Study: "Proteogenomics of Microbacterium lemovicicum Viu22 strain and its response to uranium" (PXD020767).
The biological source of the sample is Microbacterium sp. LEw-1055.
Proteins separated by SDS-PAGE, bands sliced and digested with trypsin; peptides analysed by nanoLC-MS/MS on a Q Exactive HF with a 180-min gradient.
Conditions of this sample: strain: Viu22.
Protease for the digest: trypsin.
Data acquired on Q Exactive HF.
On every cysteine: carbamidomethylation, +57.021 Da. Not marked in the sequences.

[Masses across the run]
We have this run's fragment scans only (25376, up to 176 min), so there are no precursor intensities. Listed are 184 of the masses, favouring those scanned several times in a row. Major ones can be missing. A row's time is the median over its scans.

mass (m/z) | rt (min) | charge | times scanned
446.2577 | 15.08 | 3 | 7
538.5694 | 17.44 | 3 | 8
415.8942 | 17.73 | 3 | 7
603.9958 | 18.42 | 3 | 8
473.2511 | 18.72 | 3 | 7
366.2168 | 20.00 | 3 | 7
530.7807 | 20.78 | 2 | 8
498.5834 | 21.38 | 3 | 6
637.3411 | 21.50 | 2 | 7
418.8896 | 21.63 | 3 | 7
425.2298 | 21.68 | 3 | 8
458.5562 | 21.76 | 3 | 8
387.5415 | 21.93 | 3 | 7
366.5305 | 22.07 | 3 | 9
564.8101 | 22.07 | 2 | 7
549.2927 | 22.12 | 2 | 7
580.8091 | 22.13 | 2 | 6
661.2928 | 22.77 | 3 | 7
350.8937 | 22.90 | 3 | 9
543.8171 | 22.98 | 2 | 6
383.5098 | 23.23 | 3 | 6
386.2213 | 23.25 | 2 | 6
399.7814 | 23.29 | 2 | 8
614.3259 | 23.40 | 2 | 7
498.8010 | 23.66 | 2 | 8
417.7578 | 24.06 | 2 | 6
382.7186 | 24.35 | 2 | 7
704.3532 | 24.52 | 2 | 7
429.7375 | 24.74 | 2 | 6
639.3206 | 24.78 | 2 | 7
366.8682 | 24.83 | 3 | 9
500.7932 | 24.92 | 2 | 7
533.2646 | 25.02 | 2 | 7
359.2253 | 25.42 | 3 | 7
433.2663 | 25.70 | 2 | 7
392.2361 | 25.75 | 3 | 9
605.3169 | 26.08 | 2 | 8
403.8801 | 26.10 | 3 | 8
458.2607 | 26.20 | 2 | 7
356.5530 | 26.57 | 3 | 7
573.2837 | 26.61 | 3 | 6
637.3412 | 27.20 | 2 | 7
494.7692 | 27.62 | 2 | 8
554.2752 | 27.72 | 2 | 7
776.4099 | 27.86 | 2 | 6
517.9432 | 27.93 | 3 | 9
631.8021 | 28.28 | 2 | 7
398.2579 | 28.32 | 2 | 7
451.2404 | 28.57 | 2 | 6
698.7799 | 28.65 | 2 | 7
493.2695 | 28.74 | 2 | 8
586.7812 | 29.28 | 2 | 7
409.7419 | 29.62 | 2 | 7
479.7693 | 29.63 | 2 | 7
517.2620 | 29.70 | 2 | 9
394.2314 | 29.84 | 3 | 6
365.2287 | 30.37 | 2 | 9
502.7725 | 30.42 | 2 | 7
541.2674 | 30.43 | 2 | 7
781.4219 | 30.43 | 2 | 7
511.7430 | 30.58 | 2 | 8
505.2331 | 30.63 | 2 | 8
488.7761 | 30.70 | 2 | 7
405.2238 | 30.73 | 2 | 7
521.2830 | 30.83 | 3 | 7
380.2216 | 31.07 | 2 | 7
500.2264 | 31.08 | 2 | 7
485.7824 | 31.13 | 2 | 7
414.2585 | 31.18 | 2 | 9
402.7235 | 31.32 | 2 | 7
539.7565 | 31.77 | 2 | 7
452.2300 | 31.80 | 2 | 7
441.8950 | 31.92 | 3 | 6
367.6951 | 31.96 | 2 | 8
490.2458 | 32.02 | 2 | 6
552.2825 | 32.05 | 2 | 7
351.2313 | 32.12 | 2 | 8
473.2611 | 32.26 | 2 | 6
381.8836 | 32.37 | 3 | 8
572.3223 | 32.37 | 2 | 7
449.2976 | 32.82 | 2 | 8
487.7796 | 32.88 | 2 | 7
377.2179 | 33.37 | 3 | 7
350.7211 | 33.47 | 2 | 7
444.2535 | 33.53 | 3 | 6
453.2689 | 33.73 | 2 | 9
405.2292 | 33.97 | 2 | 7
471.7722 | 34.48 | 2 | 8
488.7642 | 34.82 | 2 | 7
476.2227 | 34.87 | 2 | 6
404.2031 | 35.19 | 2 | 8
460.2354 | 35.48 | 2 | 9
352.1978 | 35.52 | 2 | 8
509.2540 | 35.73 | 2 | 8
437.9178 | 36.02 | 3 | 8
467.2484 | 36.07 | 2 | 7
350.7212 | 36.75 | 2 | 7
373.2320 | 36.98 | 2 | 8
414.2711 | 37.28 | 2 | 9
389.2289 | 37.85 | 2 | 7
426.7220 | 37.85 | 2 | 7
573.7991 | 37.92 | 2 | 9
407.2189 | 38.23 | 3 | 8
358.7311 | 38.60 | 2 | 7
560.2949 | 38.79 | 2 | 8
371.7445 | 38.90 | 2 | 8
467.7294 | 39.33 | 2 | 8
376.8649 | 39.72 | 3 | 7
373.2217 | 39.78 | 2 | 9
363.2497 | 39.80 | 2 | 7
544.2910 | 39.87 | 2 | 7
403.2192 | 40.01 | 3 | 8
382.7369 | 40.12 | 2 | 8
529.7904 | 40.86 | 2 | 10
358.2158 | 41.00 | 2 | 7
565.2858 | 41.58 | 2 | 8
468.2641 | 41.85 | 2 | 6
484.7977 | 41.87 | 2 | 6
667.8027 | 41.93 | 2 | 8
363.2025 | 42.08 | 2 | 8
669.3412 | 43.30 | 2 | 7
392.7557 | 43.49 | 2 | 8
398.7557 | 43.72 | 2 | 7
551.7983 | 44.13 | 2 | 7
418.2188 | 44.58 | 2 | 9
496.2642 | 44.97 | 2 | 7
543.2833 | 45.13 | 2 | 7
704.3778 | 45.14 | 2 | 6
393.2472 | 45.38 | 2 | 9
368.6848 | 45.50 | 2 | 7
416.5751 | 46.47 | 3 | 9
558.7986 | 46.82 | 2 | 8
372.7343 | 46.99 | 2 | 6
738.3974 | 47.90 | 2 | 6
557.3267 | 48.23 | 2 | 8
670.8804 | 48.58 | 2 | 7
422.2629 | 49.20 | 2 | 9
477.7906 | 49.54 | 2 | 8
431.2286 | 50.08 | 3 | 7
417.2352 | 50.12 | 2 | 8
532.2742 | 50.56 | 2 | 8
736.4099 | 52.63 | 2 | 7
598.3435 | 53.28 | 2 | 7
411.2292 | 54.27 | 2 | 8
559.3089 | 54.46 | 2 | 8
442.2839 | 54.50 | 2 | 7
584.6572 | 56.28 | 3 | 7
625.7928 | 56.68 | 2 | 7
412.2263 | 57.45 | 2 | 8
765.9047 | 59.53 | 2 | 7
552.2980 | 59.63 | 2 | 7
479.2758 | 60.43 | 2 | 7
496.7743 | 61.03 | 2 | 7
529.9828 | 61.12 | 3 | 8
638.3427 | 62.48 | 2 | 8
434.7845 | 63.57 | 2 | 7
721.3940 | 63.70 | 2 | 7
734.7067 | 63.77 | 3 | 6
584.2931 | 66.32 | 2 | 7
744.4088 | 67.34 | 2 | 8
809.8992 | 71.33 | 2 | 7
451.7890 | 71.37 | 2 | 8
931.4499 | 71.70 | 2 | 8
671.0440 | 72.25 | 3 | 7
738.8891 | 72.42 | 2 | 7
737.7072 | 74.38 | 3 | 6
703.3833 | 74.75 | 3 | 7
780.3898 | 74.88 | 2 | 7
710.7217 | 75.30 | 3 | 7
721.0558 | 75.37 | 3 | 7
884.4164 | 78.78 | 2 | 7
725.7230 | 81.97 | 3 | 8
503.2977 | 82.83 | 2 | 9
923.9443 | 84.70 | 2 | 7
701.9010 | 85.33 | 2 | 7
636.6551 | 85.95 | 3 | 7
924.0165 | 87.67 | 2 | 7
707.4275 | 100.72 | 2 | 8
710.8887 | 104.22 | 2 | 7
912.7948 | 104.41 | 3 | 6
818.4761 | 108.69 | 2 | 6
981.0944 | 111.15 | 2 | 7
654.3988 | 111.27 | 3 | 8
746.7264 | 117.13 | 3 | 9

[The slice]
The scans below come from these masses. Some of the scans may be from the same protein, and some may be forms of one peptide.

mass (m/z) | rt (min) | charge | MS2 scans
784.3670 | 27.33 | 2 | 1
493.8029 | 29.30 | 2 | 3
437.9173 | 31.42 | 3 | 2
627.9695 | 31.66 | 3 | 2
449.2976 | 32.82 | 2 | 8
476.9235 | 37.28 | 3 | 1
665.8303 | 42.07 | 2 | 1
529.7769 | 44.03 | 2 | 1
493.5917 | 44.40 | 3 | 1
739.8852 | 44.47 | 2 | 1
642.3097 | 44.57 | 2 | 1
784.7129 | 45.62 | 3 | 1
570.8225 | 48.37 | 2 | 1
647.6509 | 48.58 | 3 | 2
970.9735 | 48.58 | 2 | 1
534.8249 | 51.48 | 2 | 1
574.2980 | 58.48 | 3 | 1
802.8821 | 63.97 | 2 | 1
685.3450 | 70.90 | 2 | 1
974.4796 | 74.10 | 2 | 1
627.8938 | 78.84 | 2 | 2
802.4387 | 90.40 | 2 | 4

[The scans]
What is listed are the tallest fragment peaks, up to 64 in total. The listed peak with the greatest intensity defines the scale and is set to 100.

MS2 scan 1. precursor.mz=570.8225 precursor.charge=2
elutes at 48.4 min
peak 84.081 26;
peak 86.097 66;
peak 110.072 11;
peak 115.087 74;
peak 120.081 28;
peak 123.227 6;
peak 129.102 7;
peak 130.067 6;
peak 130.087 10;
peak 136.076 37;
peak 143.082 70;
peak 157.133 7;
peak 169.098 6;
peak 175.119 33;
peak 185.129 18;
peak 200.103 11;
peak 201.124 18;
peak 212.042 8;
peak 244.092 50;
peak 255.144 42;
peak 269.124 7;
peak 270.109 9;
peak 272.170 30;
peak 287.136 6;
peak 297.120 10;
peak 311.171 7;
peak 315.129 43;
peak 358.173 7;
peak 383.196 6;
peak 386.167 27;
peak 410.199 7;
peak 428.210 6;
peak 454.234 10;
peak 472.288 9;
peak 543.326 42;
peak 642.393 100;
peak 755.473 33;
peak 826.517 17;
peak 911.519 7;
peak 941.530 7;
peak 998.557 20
Ion assignments:
| m/z | ion |
|---|---|
| 175.119 | y1 |
| 272.170 | y2 |
| 472.288 | y4 |
| 543.326 | y5 |
| 642.393 | y6 |
| 755.473 | y7 |
| 826.517 | y8 |
| 998.557 | y10 |
| 143.082 | b2 |
| 200.103 | b3 |
| 315.129 | b4 |
| 386.167 | b5 |
| 255.144 | y2-NH3 |
| 297.120 | b4-H2O |
| 115.087 | a2 |
| 287.136 | a4 |
| 358.173 | a5 |
| 157.133 | internal AI-CO |
| 185.129 | internal AI |
| 201.124 | internal TV |
| 244.092 | internal AGD |
| 86.097 | Imm-L/I |
Peptide candidates:
* AAGDAIVATVPR - 0.99

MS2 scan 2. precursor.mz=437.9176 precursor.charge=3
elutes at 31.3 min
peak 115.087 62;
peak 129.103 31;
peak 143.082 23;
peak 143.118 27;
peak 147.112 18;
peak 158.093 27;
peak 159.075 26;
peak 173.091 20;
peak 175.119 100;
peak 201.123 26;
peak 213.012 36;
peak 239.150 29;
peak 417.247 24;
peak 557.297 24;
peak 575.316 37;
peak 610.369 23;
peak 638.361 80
Ion assignments:
| m/z | ion |
|---|---|
| 175.119 | y1 |
| 417.247 | y3 |
| 575.316 | y5 |
| 638.361 | b6 |
| 158.093 | y1-NH3 |
| 557.297 | y5-H2O |
| 239.150 | b2-NH3 |
| 610.369 | a6 |
| 159.075 | internal GT |
Peptide candidates:
* VRPVGEVGTLER - 0.90

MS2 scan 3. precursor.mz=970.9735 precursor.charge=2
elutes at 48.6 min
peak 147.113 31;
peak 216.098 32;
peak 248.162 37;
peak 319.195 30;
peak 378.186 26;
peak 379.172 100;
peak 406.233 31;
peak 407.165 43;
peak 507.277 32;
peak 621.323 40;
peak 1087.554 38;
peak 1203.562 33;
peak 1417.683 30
Ion assignments:
| m/z | ion |
|---|---|
| 147.113 | y1 |
| 248.162 | y2 |
| 319.195 | y3 |
| 406.233 | y4 |
| 507.277 | y5 |
| 621.323 | y6 |
| 1087.554 | y10 |
| 407.165 | b4-NH3 |
| 1203.562 | b11-H2O |
| 216.098 | internal NT |
Peptide candidates:
* QTGHTTLDYGFVNTSATK - 0.85
* something unlisted - 0.15

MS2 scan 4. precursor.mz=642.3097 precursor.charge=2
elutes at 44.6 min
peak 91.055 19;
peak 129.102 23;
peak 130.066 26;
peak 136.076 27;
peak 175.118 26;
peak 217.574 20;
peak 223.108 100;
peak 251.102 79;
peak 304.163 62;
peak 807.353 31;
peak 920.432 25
Ion assignments:
| m/z | ion |
|---|---|
| 175.118 | y1 |
| 304.163 | y2 |
| 807.353 | y7 |
| 920.432 | y8 |
| 251.102 | b2 |
| 223.108 | a2 |
| 136.076 | Imm-Y |
Peptide candidates:
* SYIITATDDER - 0.99

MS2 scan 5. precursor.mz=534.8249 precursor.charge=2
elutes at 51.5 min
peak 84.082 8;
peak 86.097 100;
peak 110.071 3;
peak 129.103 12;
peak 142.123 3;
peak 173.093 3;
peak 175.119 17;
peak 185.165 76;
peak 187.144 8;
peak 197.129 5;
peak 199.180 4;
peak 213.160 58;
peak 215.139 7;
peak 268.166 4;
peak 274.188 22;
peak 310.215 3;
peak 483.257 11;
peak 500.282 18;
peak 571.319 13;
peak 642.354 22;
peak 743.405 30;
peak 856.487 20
Ion assignments:
| m/z | ion |
|---|---|
| 175.119 | y1 |
| 274.188 | y2 |
| 500.282 | y4 |
| 571.319 | y5 |
| 642.354 | y6 |
| 743.405 | y7 |
| 856.487 | y8 |
| 213.160 | b2 |
| 483.257 | y4-NH3 |
| 185.165 | a2 |
| 173.093 | internal TA |
| 187.144 | internal LT-CO |
| 197.129 | internal LT-H2O |
| 215.139 | internal LT |
| 86.097 | Imm-L/I |
Peptide candidates:
* VLLTAAPEVR - 0.99

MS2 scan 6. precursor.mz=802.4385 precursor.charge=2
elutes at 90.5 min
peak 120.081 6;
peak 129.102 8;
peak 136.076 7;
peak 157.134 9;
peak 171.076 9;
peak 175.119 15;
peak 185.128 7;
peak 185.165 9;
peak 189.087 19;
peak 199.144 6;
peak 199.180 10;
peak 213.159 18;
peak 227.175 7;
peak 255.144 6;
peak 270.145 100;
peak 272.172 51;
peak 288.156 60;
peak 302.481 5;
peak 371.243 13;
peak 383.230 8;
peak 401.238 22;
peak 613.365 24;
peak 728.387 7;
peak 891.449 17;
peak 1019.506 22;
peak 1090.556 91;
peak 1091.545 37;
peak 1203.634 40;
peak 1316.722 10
Ion assignments:
| m/z | ion |
|---|---|
| 175.119 | y1 |
| 272.172 | y2 |
| 371.243 | y3 |
| 613.365 | y5 |
| 728.387 | y6 |
| 891.449 | y7 |
| 1019.506 | y8 |
| 1090.556 | y9 |
| 1203.634 | y10 |
| 1316.722 | y11 |
| 189.087 | b2 |
| 288.156 | b3 |
| 401.238 | b4 |
| 255.144 | y2-NH3 |
| 171.076 | b2-H2O |
| 270.145 | b3-H2O |
| 383.230 | b4-H2O |
| 157.134 | internal IA-CO |
| 185.128 | internal IA |
| 185.165 | internal VL-CO |
| 199.180 | internal LI-CO |
| 213.159 | internal VL |
| 227.175 | internal LI |
| 136.076 | Imm-Y |
Peptide candidates:
* TSVLIAQYDELVPR - 0.99

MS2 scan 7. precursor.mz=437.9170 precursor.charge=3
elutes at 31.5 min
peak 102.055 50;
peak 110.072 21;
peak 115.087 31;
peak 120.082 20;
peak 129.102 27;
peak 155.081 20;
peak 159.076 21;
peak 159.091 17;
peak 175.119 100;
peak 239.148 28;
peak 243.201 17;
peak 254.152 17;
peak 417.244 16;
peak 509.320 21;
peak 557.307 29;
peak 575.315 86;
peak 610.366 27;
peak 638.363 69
The same precursor as scan 2 and at about the same time. The peaks in common include scan 2's b6, y1, y3 and y5.
Ion assignments:
| m/z | ion |
|---|---|
| 175.119 | y1 |
| 417.244 | y3 |
| 575.315 | y5 |
| 509.320 | b5 |
| 638.363 | b6 |
| 557.307 | y5-H2O |
| 239.148 | b2-NH3 |
| 610.366 | a6 |
| 159.076 | internal GT |
| 254.152 | internal PVG |
| 102.055 | Imm-E |
Peptide candidates:
* VRPVGEVGTLER - 0.90

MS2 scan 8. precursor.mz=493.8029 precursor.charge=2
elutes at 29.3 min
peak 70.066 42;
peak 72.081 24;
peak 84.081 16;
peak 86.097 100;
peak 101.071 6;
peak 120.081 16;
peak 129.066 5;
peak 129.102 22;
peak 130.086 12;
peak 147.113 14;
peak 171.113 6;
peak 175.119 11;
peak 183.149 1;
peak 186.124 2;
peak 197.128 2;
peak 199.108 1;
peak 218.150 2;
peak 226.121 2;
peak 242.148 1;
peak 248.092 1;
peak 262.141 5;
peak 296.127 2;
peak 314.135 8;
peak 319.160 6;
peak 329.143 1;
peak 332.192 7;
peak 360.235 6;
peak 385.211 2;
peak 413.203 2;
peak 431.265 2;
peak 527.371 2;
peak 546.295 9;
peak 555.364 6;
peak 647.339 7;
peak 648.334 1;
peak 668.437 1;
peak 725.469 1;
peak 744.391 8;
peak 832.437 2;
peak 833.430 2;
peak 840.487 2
Ion assignments:
| m/z | ion |
|---|---|
| 147.113 | y1 |
| 262.141 | y2 |
| 319.160 | y3 |
| 555.364 | b5 |
| 668.437 | b6 |
| 725.469 | b7 |
| 840.487 | b8 |
| 129.102 | y1-H2O |
| 130.086 | y1-NH3 |
| 171.113 | internal IG |
| 72.081 | Imm-V |
| 84.081 | Imm-K-NH3 |
| 86.097 | Imm-L/I |
Peptide candidates:
* RVLSVIGDK - 0.99
Probably co-isolated: GALPTDVNAK [z=2] - b2 129.066, y2 218.150, b3 242.148, y3 332.192, y6 647.339, y7 744.391

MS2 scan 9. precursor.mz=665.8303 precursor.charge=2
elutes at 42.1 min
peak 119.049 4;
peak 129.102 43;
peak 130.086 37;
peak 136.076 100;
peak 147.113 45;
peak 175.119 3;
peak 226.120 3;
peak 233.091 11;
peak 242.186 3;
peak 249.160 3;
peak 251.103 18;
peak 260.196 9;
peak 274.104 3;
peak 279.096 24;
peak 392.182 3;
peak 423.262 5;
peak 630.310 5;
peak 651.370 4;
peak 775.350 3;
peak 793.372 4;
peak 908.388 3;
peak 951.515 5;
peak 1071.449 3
Ion assignments:
| m/z | ion |
|---|---|
| 147.113 | y1 |
| 260.196 | y2 |
| 423.262 | y3 |
| 651.370 | y5 |
| 951.515 | y8 |
| 279.096 | b2 |
| 793.372 | b7 |
| 908.388 | b8 |
| 1071.449 | b9 |
| 129.102 | y1-H2O |
| 130.086 | y1-NH3 |
| 242.186 | y2-H2O |
| 775.350 | b7-H2O |
| 251.103 | a2 |
| 274.104 | internal DTG |
| 392.182 | internal LDY |
| 136.076 | Imm-Y |
Peptide candidates:
* YDTGDKLDYIK - 0.99

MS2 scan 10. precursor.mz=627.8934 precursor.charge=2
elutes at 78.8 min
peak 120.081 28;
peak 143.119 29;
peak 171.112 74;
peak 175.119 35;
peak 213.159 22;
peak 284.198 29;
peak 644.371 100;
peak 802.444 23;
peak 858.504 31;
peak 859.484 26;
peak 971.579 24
Ion assignments:
| m/z | ion |
|---|---|
| 175.119 | y1 |
| 644.371 | y6 |
| 858.504 | y8 |
| 971.579 | y9 |
| 171.112 | b2 |
| 284.198 | b3 |
| 143.119 | a2 |
Peptide candidates:
* VAILTLPTTVAR - 0.90

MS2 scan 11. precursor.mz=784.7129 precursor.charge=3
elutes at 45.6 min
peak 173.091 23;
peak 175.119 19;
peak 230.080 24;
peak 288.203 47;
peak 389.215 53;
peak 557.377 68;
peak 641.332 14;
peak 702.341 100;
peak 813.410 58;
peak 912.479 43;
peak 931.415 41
Ion assignments:
| m/z | ion |
|---|---|
| 389.215 | y4 |
| 702.341 | y7 |
| 931.415 | y10 |
| 173.091 | b2 |
| 641.332 | b7 |
| 813.410 | b9 |
| 912.479 | b10 |
Peptide candidates:
* TAGKDPATAVVVYM[Oxidation]GGDPTDGNAK isolated at M+1 - 0.90

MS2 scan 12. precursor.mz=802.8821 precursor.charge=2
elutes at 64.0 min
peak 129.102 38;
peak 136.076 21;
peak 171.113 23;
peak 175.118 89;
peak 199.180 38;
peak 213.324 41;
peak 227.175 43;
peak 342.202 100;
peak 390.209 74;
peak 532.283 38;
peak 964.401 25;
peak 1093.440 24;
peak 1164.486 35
Ion assignments:
| m/z | ion |
|---|---|
| 175.118 | y1 |
| 532.283 | y4 |
| 964.401 | y8 |
| 1093.440 | y9 |
| 1164.486 | y10 |
| 227.175 | b2 |
| 342.202 | b3 |
| 199.180 | a2 |
| 171.113 | internal VA |
Peptide candidates:
* ILDVAEDMADTQQR - 0.99

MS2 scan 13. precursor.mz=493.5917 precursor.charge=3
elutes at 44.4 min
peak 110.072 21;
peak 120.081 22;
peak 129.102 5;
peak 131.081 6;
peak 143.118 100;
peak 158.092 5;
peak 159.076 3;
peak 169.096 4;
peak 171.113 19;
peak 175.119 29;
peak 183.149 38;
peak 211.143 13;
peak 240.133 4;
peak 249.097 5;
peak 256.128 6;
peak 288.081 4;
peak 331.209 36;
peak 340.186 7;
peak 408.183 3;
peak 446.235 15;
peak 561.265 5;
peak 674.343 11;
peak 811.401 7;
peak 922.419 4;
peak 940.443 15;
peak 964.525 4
Ion assignments:
| m/z | ion |
|---|---|
| 175.119 | y1 |
| 331.209 | y3 |
| 446.235 | y4 |
| 561.265 | y5 |
| 674.343 | y6 |
| 811.401 | y7 |
| 940.443 | y8 |
| 171.113 | b2 |
| 158.092 | y1-NH3 |
| 922.419 | y8-H2O |
| 240.133 | b3-H2O |
| 143.118 | a2 |
| 131.081 | internal SA-CO |
| 159.076 | internal SA |
| 169.096 | internal AP |
| 183.149 | internal PI-CO |
| 211.143 | internal PI |
| 256.128 | internal SAP |
| 288.081 | internal DDG |
| 340.186 | internal PIE |
| 110.072 | Imm-H |
Peptide candidates:
* AVSAPIEHIDDGVR - 0.99

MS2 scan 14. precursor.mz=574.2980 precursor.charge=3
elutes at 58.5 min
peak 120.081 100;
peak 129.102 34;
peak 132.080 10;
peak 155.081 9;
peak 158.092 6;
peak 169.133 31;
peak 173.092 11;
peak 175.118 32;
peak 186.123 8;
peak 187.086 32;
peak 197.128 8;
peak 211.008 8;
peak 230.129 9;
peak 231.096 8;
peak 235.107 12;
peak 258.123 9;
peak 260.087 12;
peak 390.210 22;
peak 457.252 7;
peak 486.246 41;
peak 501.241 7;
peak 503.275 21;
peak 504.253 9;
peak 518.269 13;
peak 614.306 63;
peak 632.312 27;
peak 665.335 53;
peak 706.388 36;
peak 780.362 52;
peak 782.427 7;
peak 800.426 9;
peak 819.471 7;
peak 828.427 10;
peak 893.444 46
Ion assignments:
| m/z | ion |
|---|---|
| 175.118 | y1 |
| 390.210 | y3 |
| 518.269 | y4 |
| 665.335 | y5 |
| 780.362 | y6 |
| 893.444 | y7 |
| 504.253 | b4 |
| 632.312 | b5 |
| 828.427 | b7 |
| 158.092 | y1-NH3 |
| 501.241 | y4-NH3 |
| 486.246 | b4-H2O |
| 614.306 | b5-H2O |
| 173.092 | a2 |
| 169.133 | internal PV-CO |
| 197.128 | internal PV |
| 120.081 | Imm-F |
Peptide candidates:
* EAFRQPVIDFQNTR - 0.99

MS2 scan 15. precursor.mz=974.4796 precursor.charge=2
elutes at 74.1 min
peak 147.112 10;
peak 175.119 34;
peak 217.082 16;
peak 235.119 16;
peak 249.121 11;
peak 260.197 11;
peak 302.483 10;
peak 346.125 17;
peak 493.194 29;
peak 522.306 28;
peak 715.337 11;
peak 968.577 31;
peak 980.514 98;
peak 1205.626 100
Ion assignments:
| m/z | ion |
|---|---|
| 175.119 | y1 |
| 522.306 | y4 |
| 1205.626 | y11 |
| 217.082 | b2 |
| 346.125 | b3 |
| 493.194 | b4 |
| 235.119 | internal HP |
Peptide candidates:
* SEEFLHPTAIGEDTFVR - 0.90

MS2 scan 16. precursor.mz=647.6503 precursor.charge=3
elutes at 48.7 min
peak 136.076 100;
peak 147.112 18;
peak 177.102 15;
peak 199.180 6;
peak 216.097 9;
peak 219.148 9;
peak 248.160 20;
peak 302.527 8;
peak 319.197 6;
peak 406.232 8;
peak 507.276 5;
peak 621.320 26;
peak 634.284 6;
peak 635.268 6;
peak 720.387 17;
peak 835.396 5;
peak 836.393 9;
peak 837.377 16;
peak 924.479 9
The same neutral mass as scan 3, in a different charge state and at about the same time. Recurring here: scan 3's y1, y2, y3, y4, y5 and y6.
Ion assignments:
| m/z | ion |
|---|---|
| 147.112 | y1 |
| 248.160 | y2 |
| 319.197 | y3 |
| 406.232 | y4 |
| 507.276 | y5 |
| 621.320 | y6 |
| 720.387 | y7 |
| 924.479 | y9 |
| 836.393 | b8-H2O |
| 837.377 | b8-NH3 |
| 216.097 | internal NT |
| 136.076 | Imm-Y |
Peptide candidates:
* QTGHTTLDYGFVNTSATK - 0.85
* something unlisted - 0.15

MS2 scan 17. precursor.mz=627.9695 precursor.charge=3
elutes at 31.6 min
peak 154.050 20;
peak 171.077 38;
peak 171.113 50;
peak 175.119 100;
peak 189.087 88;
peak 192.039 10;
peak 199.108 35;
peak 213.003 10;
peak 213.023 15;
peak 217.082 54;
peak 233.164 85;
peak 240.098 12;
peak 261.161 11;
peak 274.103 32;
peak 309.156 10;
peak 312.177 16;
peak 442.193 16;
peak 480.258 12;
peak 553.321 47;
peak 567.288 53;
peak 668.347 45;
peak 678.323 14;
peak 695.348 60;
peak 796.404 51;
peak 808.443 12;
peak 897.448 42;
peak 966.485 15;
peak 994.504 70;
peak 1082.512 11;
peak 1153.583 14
Ion assignments:
| m/z | ion |
|---|---|
| 175.119 | y1 |
| 480.258 | y4 |
| 567.288 | y5 |
| 695.348 | y6 |
| 217.082 | b2 |
| 274.103 | b3 |
| 678.323 | y6-NH3 |
| 189.087 | a2 |
Peptide candidates:
* SEGAEQKADGTIQSGTFR - 0.90
Probably co-isolated: FLPTQDAAVHR [z=2] - b2 261.161, y2 312.177, y5 553.321, y6 668.347, y7 796.404, y8 897.448, y9 994.504

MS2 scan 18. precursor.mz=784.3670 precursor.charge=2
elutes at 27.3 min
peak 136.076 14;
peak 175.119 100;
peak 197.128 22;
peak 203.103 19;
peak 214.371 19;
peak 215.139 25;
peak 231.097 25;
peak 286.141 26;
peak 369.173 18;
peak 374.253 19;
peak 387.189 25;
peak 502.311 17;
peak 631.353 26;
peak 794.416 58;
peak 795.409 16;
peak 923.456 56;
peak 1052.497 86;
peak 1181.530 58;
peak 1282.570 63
Ion assignments:
| m/z | ion |
|---|---|
| 175.119 | y1 |
| 374.253 | y3 |
| 502.311 | y4 |
| 631.353 | y5 |
| 794.416 | y6 |
| 923.456 | y7 |
| 1052.497 | y8 |
| 1181.530 | y9 |
| 1282.570 | y10 |
| 286.141 | b3 |
| 387.189 | b4 |
| 369.173 | b4-H2O |
| 197.128 | internal IT-H2O |
| 203.103 | internal TE-CO |
| 215.139 | internal IT |
| 231.097 | internal TE |
| 136.076 | Imm-Y |
Peptide candidates:
* GDITEEEYEQAKR - 0.99

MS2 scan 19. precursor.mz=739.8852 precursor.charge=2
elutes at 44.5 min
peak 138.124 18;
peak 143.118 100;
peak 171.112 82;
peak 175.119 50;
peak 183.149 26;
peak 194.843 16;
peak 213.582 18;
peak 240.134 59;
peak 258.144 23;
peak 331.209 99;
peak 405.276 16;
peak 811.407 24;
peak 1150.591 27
Same neutral mass as scan 13, in a different charge state and at about the same time. The peaks in common include scan 13's b2, y1, y3 and y7.
Ion assignments:
| m/z | ion |
|---|---|
| 175.119 | y1 |
| 331.209 | y3 |
| 811.407 | y7 |
| 1150.591 | y10 |
| 171.112 | b2 |
| 258.144 | b3 |
| 240.134 | b3-H2O |
| 143.118 | a2 |
Peptide candidates:
* AVSAPIEHIDDGVR - 0.90

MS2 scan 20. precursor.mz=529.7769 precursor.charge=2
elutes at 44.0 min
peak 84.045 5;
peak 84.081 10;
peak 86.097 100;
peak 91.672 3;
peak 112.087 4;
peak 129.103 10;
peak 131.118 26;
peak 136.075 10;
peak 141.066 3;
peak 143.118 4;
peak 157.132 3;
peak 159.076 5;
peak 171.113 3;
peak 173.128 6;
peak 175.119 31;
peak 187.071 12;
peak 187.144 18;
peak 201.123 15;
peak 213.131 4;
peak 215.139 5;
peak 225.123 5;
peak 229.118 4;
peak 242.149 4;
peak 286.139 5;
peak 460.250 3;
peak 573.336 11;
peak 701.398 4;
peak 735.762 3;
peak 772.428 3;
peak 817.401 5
Ion assignments:
| m/z | ion |
|---|---|
| 175.119 | y1 |
| 460.250 | y4 |
| 573.336 | y5 |
| 817.401 | y7 |
| 242.149 | b2 |
| 225.123 | b2-NH3 |
| 143.118 | internal LG-CO |
| 171.113 | internal LG |
| 201.123 | internal DL-CO |
| 229.118 | internal DL |
| 286.139 | internal DLG |
| 84.045 | Imm-E-H2O |
| 86.097 | Imm-L/I |
| 112.087 | Imm-R-NH3 |
Peptide candidates:
* LQEDLGIDR - 0.99

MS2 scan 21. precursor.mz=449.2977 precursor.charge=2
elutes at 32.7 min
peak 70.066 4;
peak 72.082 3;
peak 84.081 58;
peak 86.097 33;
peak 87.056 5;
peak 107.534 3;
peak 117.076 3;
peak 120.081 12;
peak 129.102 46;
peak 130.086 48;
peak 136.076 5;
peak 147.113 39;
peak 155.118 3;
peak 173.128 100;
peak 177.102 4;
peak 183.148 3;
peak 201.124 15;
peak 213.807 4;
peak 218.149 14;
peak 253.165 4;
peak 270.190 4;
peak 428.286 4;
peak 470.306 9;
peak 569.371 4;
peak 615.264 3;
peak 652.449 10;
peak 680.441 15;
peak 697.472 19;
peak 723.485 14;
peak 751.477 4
Ion assignments:
| m/z | ion |
|---|---|
| 147.113 | y1 |
| 218.149 | y2 |
| 428.286 | y4 |
| 697.472 | y6 |
| 201.124 | b2 |
| 470.306 | b4 |
| 680.441 | b6 |
| 751.477 | b7 |
| 129.102 | y1-H2O |
| 130.086 | y1-NH3 |
| 173.128 | a2 |
| 652.449 | a6 |
| 723.485 | a7 |
| 270.190 | internal LR |
| 70.066 | Imm-P |
| 84.081 | Imm-K-NH3 |
| 86.097 | Imm-L/I |
Peptide candidates:
* SLLRPLAK - 0.99

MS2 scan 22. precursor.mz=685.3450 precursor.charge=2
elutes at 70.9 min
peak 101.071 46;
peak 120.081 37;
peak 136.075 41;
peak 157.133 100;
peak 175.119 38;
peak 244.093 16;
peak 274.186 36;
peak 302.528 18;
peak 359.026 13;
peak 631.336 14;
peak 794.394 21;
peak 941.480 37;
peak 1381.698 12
Ion assignments:
| m/z | ion |
|---|---|
| 175.119 | y1 |
| 274.186 | y2 |
| 631.336 | y5 |
| 794.394 | y6 |
| 941.480 | y7 |
| 157.133 | a2 |
| 244.093 | internal QD |
| 101.071 | Imm-Q |
| 120.081 | Imm-F |
| 136.075 | Imm-Y |
Peptide candidates:
* AIQDFYVEEVR isolated at M+1 - 0.99

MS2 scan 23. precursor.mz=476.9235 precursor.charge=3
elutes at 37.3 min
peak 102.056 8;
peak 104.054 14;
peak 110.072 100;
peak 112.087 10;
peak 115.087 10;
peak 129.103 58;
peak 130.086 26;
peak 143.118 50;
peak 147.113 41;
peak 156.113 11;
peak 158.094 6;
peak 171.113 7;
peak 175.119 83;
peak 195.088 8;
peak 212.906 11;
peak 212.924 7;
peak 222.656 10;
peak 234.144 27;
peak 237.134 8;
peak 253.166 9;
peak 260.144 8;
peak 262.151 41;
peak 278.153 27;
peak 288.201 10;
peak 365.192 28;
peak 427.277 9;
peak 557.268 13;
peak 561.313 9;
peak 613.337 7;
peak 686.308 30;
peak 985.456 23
Ion assignments:
| m/z | ion |
|---|---|
| 175.119 | y1 |
| 222.656 | y3(2+) |
| 171.113 | b2 |
| 557.268 | b5 |
| 686.308 | b6 |
| 985.456 | b9 |
| 158.094 | y1-NH3 |
| 427.277 | y3-NH3 |
| 613.337 | y5-NH3 |
| 143.118 | a2 |
| 102.056 | Imm-E |
| 112.087 | Imm-R-NH3 |
Peptide candidates:
* GLRDDEIADLRR - 0.90

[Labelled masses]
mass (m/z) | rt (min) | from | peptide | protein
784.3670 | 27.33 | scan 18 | GDITEEEYEQAKR | -
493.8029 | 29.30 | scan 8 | RVLSVIGDK | rplQ
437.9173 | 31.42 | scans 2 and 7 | VRPVGEVGTLER | -
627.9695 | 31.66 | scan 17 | SEGAEQKADGTIQSGTFR | -
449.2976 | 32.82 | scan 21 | SLLRPLAK | -
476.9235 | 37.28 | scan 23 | GLRDDEIADLRR | -
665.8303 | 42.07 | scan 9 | YDTGDKLDYIK | -
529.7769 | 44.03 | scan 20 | LQEDLGIDR | -
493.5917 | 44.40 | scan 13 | AVSAPIEHIDDGVR | -
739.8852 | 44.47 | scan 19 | AVSAPIEHIDDGVR | -
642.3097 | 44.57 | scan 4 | SYIITATDDER | -
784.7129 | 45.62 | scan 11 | TAGKDPATAVVVYM[Oxidation]GGDPTDGNAK isolated at M+1 | -
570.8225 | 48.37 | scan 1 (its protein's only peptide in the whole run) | AAGDAIVATVPR | dTDP-4-dehydrorhamnose reductase (A0A4Y3QGX7) (rests on one peptide)
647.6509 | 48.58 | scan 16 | QTGHTTLDYGFVNTSATK | -
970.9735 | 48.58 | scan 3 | QTGHTTLDYGFVNTSATK | -
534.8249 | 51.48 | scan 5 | VLLTAAPEVR | -
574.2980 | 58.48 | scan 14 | EAFRQPVIDFQNTR | -
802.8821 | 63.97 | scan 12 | ILDVAEDMADTQQR | -
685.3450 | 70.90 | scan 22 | AIQDFYVEEVR isolated at M+1 | -
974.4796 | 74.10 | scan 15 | SEEFLHPTAIGEDTFVR | -
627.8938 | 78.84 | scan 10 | VAILTLPTTVAR | -
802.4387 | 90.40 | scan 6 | TSVLIAQYDELVPR | -